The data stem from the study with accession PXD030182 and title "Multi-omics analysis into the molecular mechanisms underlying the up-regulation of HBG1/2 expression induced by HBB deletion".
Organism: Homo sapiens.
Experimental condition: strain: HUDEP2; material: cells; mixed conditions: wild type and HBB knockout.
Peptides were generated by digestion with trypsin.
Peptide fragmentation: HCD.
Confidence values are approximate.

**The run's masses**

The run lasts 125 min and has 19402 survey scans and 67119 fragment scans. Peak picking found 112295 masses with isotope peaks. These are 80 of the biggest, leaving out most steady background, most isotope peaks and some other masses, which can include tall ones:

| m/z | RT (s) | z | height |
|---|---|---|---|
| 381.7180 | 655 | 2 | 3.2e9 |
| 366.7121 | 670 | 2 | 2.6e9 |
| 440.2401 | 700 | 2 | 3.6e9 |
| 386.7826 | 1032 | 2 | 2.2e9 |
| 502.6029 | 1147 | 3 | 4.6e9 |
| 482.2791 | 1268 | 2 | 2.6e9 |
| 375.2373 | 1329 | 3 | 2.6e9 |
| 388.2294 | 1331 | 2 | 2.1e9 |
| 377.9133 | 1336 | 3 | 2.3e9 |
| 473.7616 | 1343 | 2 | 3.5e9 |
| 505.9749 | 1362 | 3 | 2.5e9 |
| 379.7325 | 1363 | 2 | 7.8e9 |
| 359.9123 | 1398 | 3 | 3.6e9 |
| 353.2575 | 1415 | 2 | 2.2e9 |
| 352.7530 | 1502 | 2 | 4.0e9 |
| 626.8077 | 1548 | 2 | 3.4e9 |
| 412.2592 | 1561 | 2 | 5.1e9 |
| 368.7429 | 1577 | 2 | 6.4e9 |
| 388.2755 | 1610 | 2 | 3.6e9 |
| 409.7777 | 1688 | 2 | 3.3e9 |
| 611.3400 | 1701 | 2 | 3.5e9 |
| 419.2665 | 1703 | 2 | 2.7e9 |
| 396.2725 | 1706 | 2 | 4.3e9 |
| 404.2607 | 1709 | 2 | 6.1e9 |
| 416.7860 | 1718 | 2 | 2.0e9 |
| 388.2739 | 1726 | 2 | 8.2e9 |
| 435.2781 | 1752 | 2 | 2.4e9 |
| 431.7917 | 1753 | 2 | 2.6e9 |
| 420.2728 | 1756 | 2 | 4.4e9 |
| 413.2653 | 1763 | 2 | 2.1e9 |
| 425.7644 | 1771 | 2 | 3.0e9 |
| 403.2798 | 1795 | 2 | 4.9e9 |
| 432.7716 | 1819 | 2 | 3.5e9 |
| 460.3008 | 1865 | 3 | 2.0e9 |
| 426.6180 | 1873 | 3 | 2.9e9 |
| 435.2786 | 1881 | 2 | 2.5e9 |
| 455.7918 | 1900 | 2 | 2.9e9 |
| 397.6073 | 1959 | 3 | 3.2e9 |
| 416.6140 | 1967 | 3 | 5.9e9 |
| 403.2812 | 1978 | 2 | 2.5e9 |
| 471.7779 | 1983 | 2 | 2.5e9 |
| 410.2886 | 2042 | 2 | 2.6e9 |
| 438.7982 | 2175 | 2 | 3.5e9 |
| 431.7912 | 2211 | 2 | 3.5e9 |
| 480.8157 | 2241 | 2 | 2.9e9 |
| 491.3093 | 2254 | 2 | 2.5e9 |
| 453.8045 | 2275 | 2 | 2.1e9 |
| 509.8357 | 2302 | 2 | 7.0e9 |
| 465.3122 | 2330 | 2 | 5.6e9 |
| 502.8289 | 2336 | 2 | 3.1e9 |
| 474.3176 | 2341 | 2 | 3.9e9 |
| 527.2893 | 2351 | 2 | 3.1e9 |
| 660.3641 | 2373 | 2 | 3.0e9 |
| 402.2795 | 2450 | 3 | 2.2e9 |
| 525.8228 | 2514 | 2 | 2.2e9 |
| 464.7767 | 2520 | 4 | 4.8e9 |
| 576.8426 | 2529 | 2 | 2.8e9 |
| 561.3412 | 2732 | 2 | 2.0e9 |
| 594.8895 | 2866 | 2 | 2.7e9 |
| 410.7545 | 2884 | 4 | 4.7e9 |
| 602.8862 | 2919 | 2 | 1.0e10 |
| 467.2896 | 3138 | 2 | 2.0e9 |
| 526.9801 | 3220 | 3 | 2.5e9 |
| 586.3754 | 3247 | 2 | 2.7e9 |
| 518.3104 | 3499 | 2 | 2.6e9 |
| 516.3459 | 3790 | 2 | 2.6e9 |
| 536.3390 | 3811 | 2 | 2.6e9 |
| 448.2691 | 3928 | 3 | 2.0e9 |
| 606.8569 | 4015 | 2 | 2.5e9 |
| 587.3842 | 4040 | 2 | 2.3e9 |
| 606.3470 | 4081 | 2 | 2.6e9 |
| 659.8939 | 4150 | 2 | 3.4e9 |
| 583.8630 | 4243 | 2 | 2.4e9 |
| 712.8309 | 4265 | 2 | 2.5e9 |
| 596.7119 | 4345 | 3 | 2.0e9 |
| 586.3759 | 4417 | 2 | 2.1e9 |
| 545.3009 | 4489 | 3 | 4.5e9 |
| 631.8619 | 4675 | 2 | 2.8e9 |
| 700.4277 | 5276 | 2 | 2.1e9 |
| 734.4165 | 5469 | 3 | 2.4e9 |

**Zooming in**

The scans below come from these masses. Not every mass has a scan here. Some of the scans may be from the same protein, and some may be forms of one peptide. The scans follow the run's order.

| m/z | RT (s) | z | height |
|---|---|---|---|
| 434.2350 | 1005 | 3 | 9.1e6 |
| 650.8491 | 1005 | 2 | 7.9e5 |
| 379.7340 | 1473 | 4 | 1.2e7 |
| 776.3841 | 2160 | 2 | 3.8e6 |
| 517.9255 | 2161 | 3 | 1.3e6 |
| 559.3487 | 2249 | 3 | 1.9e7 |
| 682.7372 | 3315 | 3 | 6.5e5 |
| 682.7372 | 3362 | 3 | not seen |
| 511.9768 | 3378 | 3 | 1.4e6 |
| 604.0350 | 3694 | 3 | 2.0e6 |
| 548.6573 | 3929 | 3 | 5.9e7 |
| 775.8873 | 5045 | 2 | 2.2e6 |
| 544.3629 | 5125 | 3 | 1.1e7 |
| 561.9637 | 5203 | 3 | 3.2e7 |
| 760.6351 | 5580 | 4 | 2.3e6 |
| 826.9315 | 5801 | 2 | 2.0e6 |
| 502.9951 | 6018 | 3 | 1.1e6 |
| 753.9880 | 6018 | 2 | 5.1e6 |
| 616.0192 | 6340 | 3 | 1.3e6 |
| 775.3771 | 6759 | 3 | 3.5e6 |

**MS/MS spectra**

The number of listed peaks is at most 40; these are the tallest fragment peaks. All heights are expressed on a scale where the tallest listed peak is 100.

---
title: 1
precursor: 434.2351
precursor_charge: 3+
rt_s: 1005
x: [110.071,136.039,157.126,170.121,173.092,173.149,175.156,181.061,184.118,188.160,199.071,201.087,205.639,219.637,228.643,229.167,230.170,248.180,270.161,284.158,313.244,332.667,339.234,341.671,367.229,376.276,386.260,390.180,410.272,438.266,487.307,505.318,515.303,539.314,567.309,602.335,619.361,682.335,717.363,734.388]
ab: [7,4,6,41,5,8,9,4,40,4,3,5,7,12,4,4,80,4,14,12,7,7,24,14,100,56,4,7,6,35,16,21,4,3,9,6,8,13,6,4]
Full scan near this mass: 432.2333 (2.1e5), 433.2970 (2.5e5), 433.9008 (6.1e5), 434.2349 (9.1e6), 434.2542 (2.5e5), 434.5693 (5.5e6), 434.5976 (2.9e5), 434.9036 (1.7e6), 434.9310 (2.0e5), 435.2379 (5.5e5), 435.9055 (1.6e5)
Peak assignments:
y1 +K(+229.16): 376.276
y2 +E: 505.318
y3 +N: 619.361
y4 +D: 734.388
b1 +(+229.16)-H: 367.229
b1++: 184.118
b2 +A: 438.266
b2++: 219.637
b3 +E: 567.309
b3++: 284.158
b4 +D: 682.335
b4++: 341.671
y2-H2O: 487.307
y3-NH3: 602.335
y4-NH3: 717.363
b4-H2O++: 332.667
b5-NH3++: 390.180
a1: 339.234
a2: 410.272
a3: 539.314
int AE-CO: 173.092
int AE: 201.087
immonium H: 110.071
whole tag: 230.170
Suggested sequence: (+229.16)-HAEDNEK(+229.16) (confidence 0.99)

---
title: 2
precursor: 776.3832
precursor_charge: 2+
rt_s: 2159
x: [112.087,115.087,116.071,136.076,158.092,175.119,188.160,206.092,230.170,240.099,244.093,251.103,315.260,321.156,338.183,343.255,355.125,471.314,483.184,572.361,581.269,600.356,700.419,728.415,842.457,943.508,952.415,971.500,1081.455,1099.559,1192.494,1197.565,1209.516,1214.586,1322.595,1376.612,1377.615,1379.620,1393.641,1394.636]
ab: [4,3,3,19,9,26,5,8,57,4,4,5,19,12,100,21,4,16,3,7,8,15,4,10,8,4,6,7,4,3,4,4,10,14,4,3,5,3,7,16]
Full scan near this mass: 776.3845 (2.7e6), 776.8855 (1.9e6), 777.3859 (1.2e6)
Peak assignments:
y1 +R: 175.119
y2 +Y: 338.183
y4 +QD: 581.269
y7 +QNE: 952.415
y8 +E: 1081.455
y9 +Q: 1209.516
b1 +(+229.16)-I: 343.255
b2 +Q: 471.314
b3 +E: 600.356
b4 +Q: 728.415
b5 +N: 842.457
b6 +E: 971.500
b7 +Q: 1099.559
b8 +D: 1214.586
y1-NH3: 158.092
y2-NH3: 321.156
y9-NH3: 1192.494
b8-NH3: 1197.565
a1: 315.260
a3: 572.361
a4: 700.419
a6: 943.508
int NE: 244.093
immonium R-NH3: 112.087
immonium Y: 136.076
whole tag: 230.170
Suggested sequence: (+229.16)-IQEQNEQDYR (confidence 0.99)

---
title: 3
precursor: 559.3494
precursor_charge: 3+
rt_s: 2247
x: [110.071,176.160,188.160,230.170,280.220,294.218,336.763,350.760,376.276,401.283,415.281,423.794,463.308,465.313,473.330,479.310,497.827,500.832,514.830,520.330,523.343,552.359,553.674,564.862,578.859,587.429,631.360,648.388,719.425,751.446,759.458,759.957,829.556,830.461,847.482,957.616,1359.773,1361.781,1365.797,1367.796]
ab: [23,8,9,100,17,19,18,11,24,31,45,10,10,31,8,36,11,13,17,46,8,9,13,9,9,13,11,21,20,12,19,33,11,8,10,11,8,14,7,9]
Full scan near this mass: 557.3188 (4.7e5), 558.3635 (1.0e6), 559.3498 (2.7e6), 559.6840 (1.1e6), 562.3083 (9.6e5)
Peak assignments:
y1 +K(+229.16): 376.276
y2 +S: 463.308
y3 +G: 520.330
y4 +Q: 648.388
y5 +A: 719.425
y6 +Q: 847.482
b1 +(+229.16)-K(+229.16): 587.429
b1++: 294.218
b2++ +L: 350.760
b3 +E: 829.556
b3++: 415.281
b4 +Q: 957.616
b4++: 479.310
b5++ +A: 514.830
b6++ +Q: 578.859
y4-NH3: 631.360
y6-NH3: 830.461
p-NH3+++: 553.674
whole tag: 230.170
Suggested sequence: (+229.16)-K(+229.16)LEQAQGSK(+229.16) (confidence 0.99)

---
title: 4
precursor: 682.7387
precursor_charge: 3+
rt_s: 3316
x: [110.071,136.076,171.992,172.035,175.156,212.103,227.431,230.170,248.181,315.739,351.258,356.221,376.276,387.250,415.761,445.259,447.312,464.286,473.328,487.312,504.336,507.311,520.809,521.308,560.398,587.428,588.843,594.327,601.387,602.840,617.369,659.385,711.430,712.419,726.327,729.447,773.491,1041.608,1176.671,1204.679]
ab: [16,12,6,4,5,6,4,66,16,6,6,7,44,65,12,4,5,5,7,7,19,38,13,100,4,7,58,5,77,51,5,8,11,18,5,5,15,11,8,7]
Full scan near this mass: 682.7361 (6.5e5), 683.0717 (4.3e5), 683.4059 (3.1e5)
Peak assignments:
y1 +K(+229.16): 376.276
y2 +Q: 504.336
y3 +P: 601.387
y4 +Q: 729.447
b1 +(+229.16)-K(+229.16): 587.428
b3 +AN(+0.98): 773.491
b3++: 387.250
b4++ +G: 415.761
b5++ +P: 464.286
b6 +N: 1041.608
b6++: 521.308
b7 +Y: 1204.679
b7++: 602.840
b8++ +I: 659.385
y2-NH3: 487.312
y4-H2O: 711.430
y4-NH3: 712.419
b7-NH3++: 594.327
a7: 1176.671
int PN: 212.103
immonium Y: 136.076
whole tag: 230.170
Suggested sequence: (+229.16)-K(+229.16)AN(+0.98)GPNYIQPQK(+229.16) (confidence 0.98)

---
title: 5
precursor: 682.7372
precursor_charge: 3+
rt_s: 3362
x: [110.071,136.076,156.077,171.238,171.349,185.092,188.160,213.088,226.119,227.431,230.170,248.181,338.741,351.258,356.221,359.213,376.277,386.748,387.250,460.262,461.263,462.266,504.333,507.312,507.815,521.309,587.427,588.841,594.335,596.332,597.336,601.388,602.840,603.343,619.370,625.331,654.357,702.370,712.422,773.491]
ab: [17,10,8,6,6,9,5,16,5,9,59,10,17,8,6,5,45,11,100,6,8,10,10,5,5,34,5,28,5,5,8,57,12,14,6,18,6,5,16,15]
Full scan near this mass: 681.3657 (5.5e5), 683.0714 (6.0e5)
Same precursor as scan 4. The peaks in common include that scan's b1, b3, b3++, b6++, b7++, y1, y2 and y3.
Peak assignments:
y1 +K(+229.16): 376.277
y2 +Q: 504.333
y3 +P: 601.388
b1 +(+229.16)-K(+229.16): 587.427
b3 +AN(+0.98): 773.491
b3++: 387.250
b6++ +GPN: 521.309
b7++ +Y: 602.840
y4-NH3: 712.422
int QP: 226.119
immonium Y: 136.076
whole tag: 230.170
b7++ iso1: 603.343
Suggested sequence: (+229.16)-K(+229.16)AN(+0.98)GPNYIQPQK(+229.16) (confidence 0.98)

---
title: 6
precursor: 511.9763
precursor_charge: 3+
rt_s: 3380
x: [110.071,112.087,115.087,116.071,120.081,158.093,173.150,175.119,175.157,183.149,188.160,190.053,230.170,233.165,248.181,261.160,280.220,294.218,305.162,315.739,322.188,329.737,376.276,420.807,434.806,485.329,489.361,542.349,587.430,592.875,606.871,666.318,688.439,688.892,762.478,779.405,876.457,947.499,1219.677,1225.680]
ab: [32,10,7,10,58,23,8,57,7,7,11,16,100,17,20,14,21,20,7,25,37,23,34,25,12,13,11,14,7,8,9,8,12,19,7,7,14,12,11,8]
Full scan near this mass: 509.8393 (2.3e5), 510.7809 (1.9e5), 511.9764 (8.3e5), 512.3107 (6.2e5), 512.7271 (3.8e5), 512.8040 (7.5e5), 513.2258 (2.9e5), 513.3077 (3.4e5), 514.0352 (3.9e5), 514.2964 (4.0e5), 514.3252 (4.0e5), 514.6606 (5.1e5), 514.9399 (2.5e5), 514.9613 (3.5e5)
Peak assignments:
y1 +R: 175.119
y2 +F: 322.188
y5 +TNE: 666.318
y6 +I: 779.405
y7 +P: 876.457
y8 +A: 947.499
b1 +(+229.16)-K(+229.16): 587.430
b1++: 294.218
b2++ +A: 329.737
b4++ +PI: 434.806
b5++ +T: 485.329
b6++ +N: 542.349
b7++ +E: 606.871
y1-NH3: 158.093
y2-NH3: 305.162
immonium R-NH3: 112.087
immonium F: 120.081
whole tag: 230.170
Suggested sequence: (+229.16)-K(+229.16)APITNEFR (confidence 0.99)

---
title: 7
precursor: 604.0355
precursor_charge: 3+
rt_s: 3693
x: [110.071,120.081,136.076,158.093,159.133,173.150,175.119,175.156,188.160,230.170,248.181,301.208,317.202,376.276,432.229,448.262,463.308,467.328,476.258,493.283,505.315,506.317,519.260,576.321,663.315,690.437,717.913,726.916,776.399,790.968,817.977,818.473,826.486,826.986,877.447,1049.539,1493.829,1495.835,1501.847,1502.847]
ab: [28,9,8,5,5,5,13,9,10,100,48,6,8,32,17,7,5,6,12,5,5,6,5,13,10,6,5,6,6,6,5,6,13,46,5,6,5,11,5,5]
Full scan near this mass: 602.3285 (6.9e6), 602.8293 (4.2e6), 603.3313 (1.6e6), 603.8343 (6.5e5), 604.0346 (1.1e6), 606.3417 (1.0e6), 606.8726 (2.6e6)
Peak assignments:
y1 +K(+229.16): 376.276
y4++ +SLK(+229.16): 467.328
b1 +(+229.16)-S: 317.202
b2 +D: 432.229
b3 +S: 519.260
b5 +SG: 663.315
b6 +L: 776.399
b7 +T: 877.447
b10++ +SLK(+229.16): 717.913
whole tag: 230.170
Suggested sequence: (+229.16)-SDSSGLTSLK(+229.16)K(+229.16) (confidence 0.99)

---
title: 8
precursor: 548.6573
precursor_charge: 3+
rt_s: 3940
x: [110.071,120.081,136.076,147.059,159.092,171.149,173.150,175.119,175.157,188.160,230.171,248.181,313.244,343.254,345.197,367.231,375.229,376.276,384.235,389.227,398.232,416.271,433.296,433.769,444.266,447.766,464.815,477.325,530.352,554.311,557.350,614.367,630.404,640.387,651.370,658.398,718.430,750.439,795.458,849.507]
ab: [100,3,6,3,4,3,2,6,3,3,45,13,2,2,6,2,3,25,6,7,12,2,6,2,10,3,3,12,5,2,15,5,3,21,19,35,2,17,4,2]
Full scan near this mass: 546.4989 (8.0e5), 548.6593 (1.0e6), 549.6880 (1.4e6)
Peak assignments:
y1 +K[+229.1629]: 376.276
y2 +T: 477.325
y3 +C[+71.0371]: 651.370
y4 +V: 750.439
y5 +V: 849.507
b1 +[+229.1629]-D: 345.197
b2 +V: 444.266
b3 +I: 557.350
b4 +T: 658.398
b5 +H: 795.458
b5++: 398.232
b6++ +V: 447.766
b4-H2O: 640.387
b5-H2O++: 389.227
a2: 416.271
a4: 630.404
immonium H: 110.071
whole tag: 230.171
Suggested sequence: [+229.1629]-DVITHVVC[+71.0371]TK[+229.1629] (confidence 0.90)

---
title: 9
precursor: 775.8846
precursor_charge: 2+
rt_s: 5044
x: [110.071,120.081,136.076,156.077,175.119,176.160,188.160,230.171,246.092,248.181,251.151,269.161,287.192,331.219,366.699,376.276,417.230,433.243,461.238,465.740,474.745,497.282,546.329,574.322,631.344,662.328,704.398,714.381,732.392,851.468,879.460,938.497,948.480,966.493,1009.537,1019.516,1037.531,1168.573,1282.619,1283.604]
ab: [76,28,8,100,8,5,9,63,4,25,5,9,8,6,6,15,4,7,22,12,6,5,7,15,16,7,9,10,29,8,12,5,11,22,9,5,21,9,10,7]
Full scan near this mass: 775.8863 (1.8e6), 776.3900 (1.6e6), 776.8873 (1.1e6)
Peak assignments:
y1 +H: 156.077
y2 +L: 269.161
b1 +[+229.1629]-G: 287.192
b2 +C[+71.0371]: 461.238
b3 +I: 574.322
b4 +G: 631.344
b5 +T: 732.392
b6 +F: 879.460
b7 +S: 966.493
b8 +A: 1037.531
b9 +M: 1168.573
b10 +N: 1282.619
y2-H2O: 251.151
b5-H2O: 714.381
b7-H2O: 948.480
b8-H2O: 1019.516
a2: 433.243
a3: 546.329
a5: 704.398
a6: 851.468
a7: 938.497
a8: 1009.537
int MN: 246.092
immonium H: 110.071
immonium F: 120.081
whole tag: 230.171
Suggested sequence: [+229.1629]-GC[+71.0371]IGTFSAMNLH (confidence 0.90)

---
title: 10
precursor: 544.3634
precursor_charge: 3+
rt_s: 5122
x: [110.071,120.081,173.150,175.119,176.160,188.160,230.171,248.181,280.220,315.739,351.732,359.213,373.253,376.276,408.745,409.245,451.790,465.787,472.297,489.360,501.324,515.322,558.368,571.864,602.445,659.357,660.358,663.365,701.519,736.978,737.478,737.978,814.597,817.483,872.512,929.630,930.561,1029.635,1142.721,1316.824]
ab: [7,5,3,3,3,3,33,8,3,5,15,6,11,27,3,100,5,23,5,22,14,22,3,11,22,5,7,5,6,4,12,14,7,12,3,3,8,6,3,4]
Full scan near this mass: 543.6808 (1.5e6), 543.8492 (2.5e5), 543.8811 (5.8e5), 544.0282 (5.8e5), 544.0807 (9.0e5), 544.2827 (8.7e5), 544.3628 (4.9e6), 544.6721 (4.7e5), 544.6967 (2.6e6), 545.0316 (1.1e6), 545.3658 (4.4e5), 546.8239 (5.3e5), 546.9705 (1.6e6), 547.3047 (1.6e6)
Peak assignments:
y1 +K(+229.16): 376.276
y2 +L: 489.360
y3 +L: 602.445
y4 +V: 701.519
y5 +L: 814.597
y6 +D: 929.630
b2++ +(+229.16)-K(+229.16)D: 351.732
b3 +D: 817.483
b3++: 409.245
b4 +L: 930.561
b4++: 465.787
b5 +V: 1029.635
b5++: 515.322
b6 +L: 1142.721
b6++: 571.864
whole tag: 230.171
Suggested sequence: (+229.16)-K(+229.16)DDLVLLK(+229.16) (confidence 0.99)

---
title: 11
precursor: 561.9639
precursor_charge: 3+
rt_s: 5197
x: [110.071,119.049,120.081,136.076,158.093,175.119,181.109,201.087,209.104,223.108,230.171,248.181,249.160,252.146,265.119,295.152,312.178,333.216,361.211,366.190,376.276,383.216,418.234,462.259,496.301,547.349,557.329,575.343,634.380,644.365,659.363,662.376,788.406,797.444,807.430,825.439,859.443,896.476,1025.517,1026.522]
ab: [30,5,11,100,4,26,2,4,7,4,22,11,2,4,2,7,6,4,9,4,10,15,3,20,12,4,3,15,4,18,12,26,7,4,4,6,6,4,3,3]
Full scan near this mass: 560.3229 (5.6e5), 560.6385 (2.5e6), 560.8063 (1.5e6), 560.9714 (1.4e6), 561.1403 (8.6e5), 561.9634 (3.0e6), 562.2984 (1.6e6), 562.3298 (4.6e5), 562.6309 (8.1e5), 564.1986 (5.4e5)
Peak assignments:
y1 +R: 175.119
y2 +H: 312.178
y3 +A: 383.216
y4 +L: 496.301
y5 +Y: 659.363
y6 +E: 788.406
y7 +A: 859.443
b1 +(+229.16)-M: 361.211
b2 +T: 462.259
b3 +L: 575.343
b4 +S: 662.376
b5 +Y: 825.439
b6 +A: 896.476
b7 +E: 1025.517
y1-NH3: 158.093
y2-NH3: 295.152
y3-NH3: 366.190
b3-H2O: 557.329
b4-H2O: 644.365
b5-H2O: 807.430
a1: 333.216
a3: 547.349
a4: 634.380
a5: 797.444
int AH-CO: 181.109
int AE: 201.087
int AH: 209.104
immonium H: 110.071
immonium Y: 136.076
whole tag: 230.171
b7 iso1: 1026.522
Suggested sequence: (+229.16)-MTLSYAEYLAHR (confidence 0.99)

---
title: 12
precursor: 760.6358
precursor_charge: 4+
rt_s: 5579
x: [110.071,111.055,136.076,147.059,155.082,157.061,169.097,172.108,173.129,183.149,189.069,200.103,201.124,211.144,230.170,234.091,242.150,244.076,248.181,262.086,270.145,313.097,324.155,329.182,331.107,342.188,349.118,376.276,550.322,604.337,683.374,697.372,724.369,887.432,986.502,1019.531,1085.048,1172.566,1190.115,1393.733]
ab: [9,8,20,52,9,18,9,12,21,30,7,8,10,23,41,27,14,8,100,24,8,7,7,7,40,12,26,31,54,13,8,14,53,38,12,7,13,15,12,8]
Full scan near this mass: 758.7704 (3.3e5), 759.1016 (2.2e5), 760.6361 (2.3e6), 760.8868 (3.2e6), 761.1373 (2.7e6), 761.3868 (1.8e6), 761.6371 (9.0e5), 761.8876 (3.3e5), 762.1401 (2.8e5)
Peak assignments:
y1 +K[+229.1629]: 376.276
y2 +C[+71.0371]: 550.322
y3 +C[+71.0371]: 724.369
y4 +Y: 887.432
y5 +V: 986.502
y7 +GE: 1172.566
int SLQ: 329.182
int PIM: 342.188
immonium H: 110.071
immonium Y: 136.076
whole tag: 230.170
Suggested sequence: [+229.1629]-C[+71.0371]SSLQAPIMLLSGHEGEVYC[+71.0371]C[+71.0371]K[+229.1629] (confidence 0.90)

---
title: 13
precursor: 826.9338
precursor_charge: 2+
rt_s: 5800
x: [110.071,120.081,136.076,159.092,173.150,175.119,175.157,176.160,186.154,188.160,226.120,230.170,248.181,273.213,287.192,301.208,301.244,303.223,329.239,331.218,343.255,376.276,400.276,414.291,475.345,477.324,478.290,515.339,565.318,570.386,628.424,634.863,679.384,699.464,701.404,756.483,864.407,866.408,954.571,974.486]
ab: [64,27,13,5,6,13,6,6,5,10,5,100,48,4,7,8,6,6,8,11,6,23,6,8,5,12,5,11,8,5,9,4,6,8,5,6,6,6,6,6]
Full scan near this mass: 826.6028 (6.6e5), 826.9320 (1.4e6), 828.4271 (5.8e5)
Peak assignments:
y1 +K(+229.16): 376.276
y2 +T: 477.324
y4 +SD: 679.384
b1 +(+229.16)-T: 331.218
b2 +F: 478.290
b3 +S: 565.318
b6 +FFD: 974.486
a1: 303.223
immonium F: 120.081
whole tag: 230.170
Suggested sequence: (+229.16)-TFSFFDSDTK(+229.16) (confidence 0.99)

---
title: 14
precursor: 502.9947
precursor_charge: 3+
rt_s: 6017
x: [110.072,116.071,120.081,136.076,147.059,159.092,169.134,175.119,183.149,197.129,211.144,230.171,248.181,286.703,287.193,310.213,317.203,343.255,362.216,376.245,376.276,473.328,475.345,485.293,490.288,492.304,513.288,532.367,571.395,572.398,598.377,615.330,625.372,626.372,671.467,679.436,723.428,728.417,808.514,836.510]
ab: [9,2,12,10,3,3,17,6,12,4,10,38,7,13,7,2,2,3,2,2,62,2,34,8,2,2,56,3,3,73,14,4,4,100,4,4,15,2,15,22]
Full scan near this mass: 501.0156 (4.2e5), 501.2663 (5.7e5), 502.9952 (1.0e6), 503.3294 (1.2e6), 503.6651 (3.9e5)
Peak assignments:
y1 +K(+229.16): 376.276
y2 +V: 475.345
y3 +P: 572.398
y3++: 286.703
y4 +V: 671.467
b1 +(+229.16)-G: 287.193
b3 +PE: 513.288
b4 +L: 626.372
b5 +P: 723.428
b6 +L: 836.510
a3: 485.293
a4: 598.377
a6: 808.514
int VP-CO: 169.134
int LP-CO: 183.149
int VP: 197.129
int LP: 211.144
int PLV: 310.213
whole tag: 230.171
Suggested sequence: (+229.16)-GPELPLVPVK(+229.16) (confidence 0.99)

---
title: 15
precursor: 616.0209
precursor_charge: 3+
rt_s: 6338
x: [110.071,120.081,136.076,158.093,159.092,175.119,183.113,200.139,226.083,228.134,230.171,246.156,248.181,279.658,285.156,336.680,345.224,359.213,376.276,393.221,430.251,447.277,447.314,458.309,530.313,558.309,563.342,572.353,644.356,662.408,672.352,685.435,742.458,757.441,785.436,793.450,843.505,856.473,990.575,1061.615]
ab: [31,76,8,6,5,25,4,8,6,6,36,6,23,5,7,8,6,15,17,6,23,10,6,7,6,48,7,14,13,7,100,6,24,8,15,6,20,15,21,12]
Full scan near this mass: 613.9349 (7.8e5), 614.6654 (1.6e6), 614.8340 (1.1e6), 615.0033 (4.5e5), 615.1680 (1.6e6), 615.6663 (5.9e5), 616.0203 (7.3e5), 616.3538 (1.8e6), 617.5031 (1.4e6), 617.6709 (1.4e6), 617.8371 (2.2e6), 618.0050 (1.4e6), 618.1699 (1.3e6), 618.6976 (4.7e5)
Peak assignments:
y1 +R: 175.119
y2 +A: 246.156
y3 +V: 345.224
y4 +L: 458.309
y5 +N: 572.353
y6 +L: 685.435
y7 +G: 742.458
y8 +T: 843.505
y9 +F: 990.575
y10 +A: 1061.615
b1 +(+229.16)-E: 359.213
b2 +A: 430.251
b3 +Q: 558.309
b4 +N: 672.352
b5 +L: 785.436
b6 +A: 856.473
y1-NH3: 158.093
a3: 530.313
a4: 644.356
a5: 757.441
int NL-CO: 200.139
int NL: 228.134
int GLN: 285.156
immonium F: 120.081
whole tag: 230.171
Suggested sequence: (+229.16)-EAQNLAFTGLNLVAR (confidence 0.99)

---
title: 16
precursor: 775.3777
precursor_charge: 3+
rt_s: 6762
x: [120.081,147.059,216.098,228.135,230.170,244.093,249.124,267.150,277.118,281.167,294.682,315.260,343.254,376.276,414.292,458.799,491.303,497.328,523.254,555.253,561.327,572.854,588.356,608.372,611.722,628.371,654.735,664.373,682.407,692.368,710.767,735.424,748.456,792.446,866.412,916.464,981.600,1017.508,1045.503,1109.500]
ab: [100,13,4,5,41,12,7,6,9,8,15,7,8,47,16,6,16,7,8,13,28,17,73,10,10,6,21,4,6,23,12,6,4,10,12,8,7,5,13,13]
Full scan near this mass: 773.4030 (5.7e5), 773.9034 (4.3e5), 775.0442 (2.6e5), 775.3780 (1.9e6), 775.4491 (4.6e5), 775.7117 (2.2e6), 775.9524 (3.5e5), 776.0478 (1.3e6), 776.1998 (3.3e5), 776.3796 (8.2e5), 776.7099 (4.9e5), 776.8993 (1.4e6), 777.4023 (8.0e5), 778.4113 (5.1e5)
Peak assignments:
y1 +K[+229.1629]: 376.276
y2 +D: 491.303
y3 +P: 588.356
y3++: 294.682
y4 +F: 735.424
y5 +G: 792.446
b1 +[+229.1629]-I: 343.254
b2 +A: 414.292
b3 +M[+15.9949]: 561.327
b4 +M: 692.368
b5 +C[+71.0371]: 866.412
b7 +NE: 1109.500
b3-CH4SO: 497.328
b4-CH4SO: 628.371
b6-CH4SO: 916.464
b7-CH4SO: 1045.503
a1: 315.260
a4: 664.373
int NE-CO: 216.098
int NE: 244.093
int EF-CO: 249.124
int EF: 277.118
immonium F: 120.081
whole tag: 230.170
Suggested sequence: [+229.1629]-IAM[+15.9949]MC[+71.0371]NEFFEGFPDK[+229.1629] (confidence 0.90)

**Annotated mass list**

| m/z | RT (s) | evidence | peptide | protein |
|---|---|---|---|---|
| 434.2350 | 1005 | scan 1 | (+229.16)-HAEDNEK(+229.16) | NOL8 |
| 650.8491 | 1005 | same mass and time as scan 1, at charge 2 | (+229.16)-HAEDNEK(+229.16) | NOL8 |
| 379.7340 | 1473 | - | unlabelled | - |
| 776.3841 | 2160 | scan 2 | (+229.16)-IQEQNEQDYR | CEP152 |
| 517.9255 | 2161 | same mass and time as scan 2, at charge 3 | (+229.16)-IQEQNEQDYR | CEP152 |
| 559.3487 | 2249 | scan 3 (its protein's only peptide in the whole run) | (+229.16)-K(+229.16)LEQAQGSK(+229.16) | PROSER3 (rests on one peptide) |
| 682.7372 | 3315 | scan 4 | (+229.16)-K(+229.16)AN(+0.98)GPNYIQPQK(+229.16) | NOL8 |
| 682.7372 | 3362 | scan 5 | (+229.16)-K(+229.16)AN(+0.98)GPNYIQPQK(+229.16) | NOL8 |
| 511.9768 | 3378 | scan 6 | (+229.16)-K(+229.16)APITNEFR | AMMECR1 |
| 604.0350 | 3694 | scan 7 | (+229.16)-SDSSGLTSLK(+229.16)K(+229.16) | NOL8 |
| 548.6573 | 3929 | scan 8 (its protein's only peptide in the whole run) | [+229.1629]-DVITHVVC[+71.0371]TK[+229.1629] | PPWD1 (rests on one peptide) |
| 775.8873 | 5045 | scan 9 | [+229.1629]-GC[+71.0371]IGTFSAMNLH | AMMECR1 (or a close relative) |
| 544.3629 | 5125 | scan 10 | (+229.16)-K(+229.16)DDLVLLK(+229.16) | STX17 |
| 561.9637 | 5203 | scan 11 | (+229.16)-MTLSYAEYLAHR | AMMECR1 |
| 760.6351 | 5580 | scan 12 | [+229.1629]-C[+71.0371]SSLQAPIMLLSGHEGEVYC[+71.0371]C[+71.0371]K[+229.1629] | SNRNP40 |
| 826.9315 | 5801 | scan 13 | (+229.16)-TFSFFDSDTK(+229.16) | NOL8 |
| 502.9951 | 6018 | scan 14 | (+229.16)-GPELPLVPVK(+229.16) | SNRNP40 |
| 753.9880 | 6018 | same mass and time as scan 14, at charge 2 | (+229.16)-GPELPLVPVK(+229.16) | SNRNP40 |
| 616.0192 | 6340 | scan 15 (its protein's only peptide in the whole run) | (+229.16)-EAQNLAFTGLNLVAR | ATRIP (rests on one peptide) |
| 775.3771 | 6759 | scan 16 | [+229.1629]-IAM[+15.9949]MC[+71.0371]NEFFEGFPDK[+229.1629] | S100A4 |

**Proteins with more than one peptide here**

- Scans 1, 4, 5, 7 and 13: 4 peptides of Nucleolar protein 8 (NOL8, Q76FK4). These scans cover residues 635-646, 712-722, 754-760 and 1045-1054 of its 1167 residues.
- Scans 6, 9 and 11: 3 peptides of Nuclear protein AMMECR1 (AMMECR1, Q9Y4X0). These scans cover residues 174-185, 281-289 and 302-313 of its 333 residues. 1 of the peptides could also come from a close relative.
- Scans 12 and 14: 2 peptides of U5 small nuclear ribonucleoprotein 40 kDa protein (SNRNP40, Q96DI7). These scans cover residues 9-18 and 52-73 of its 357 residues.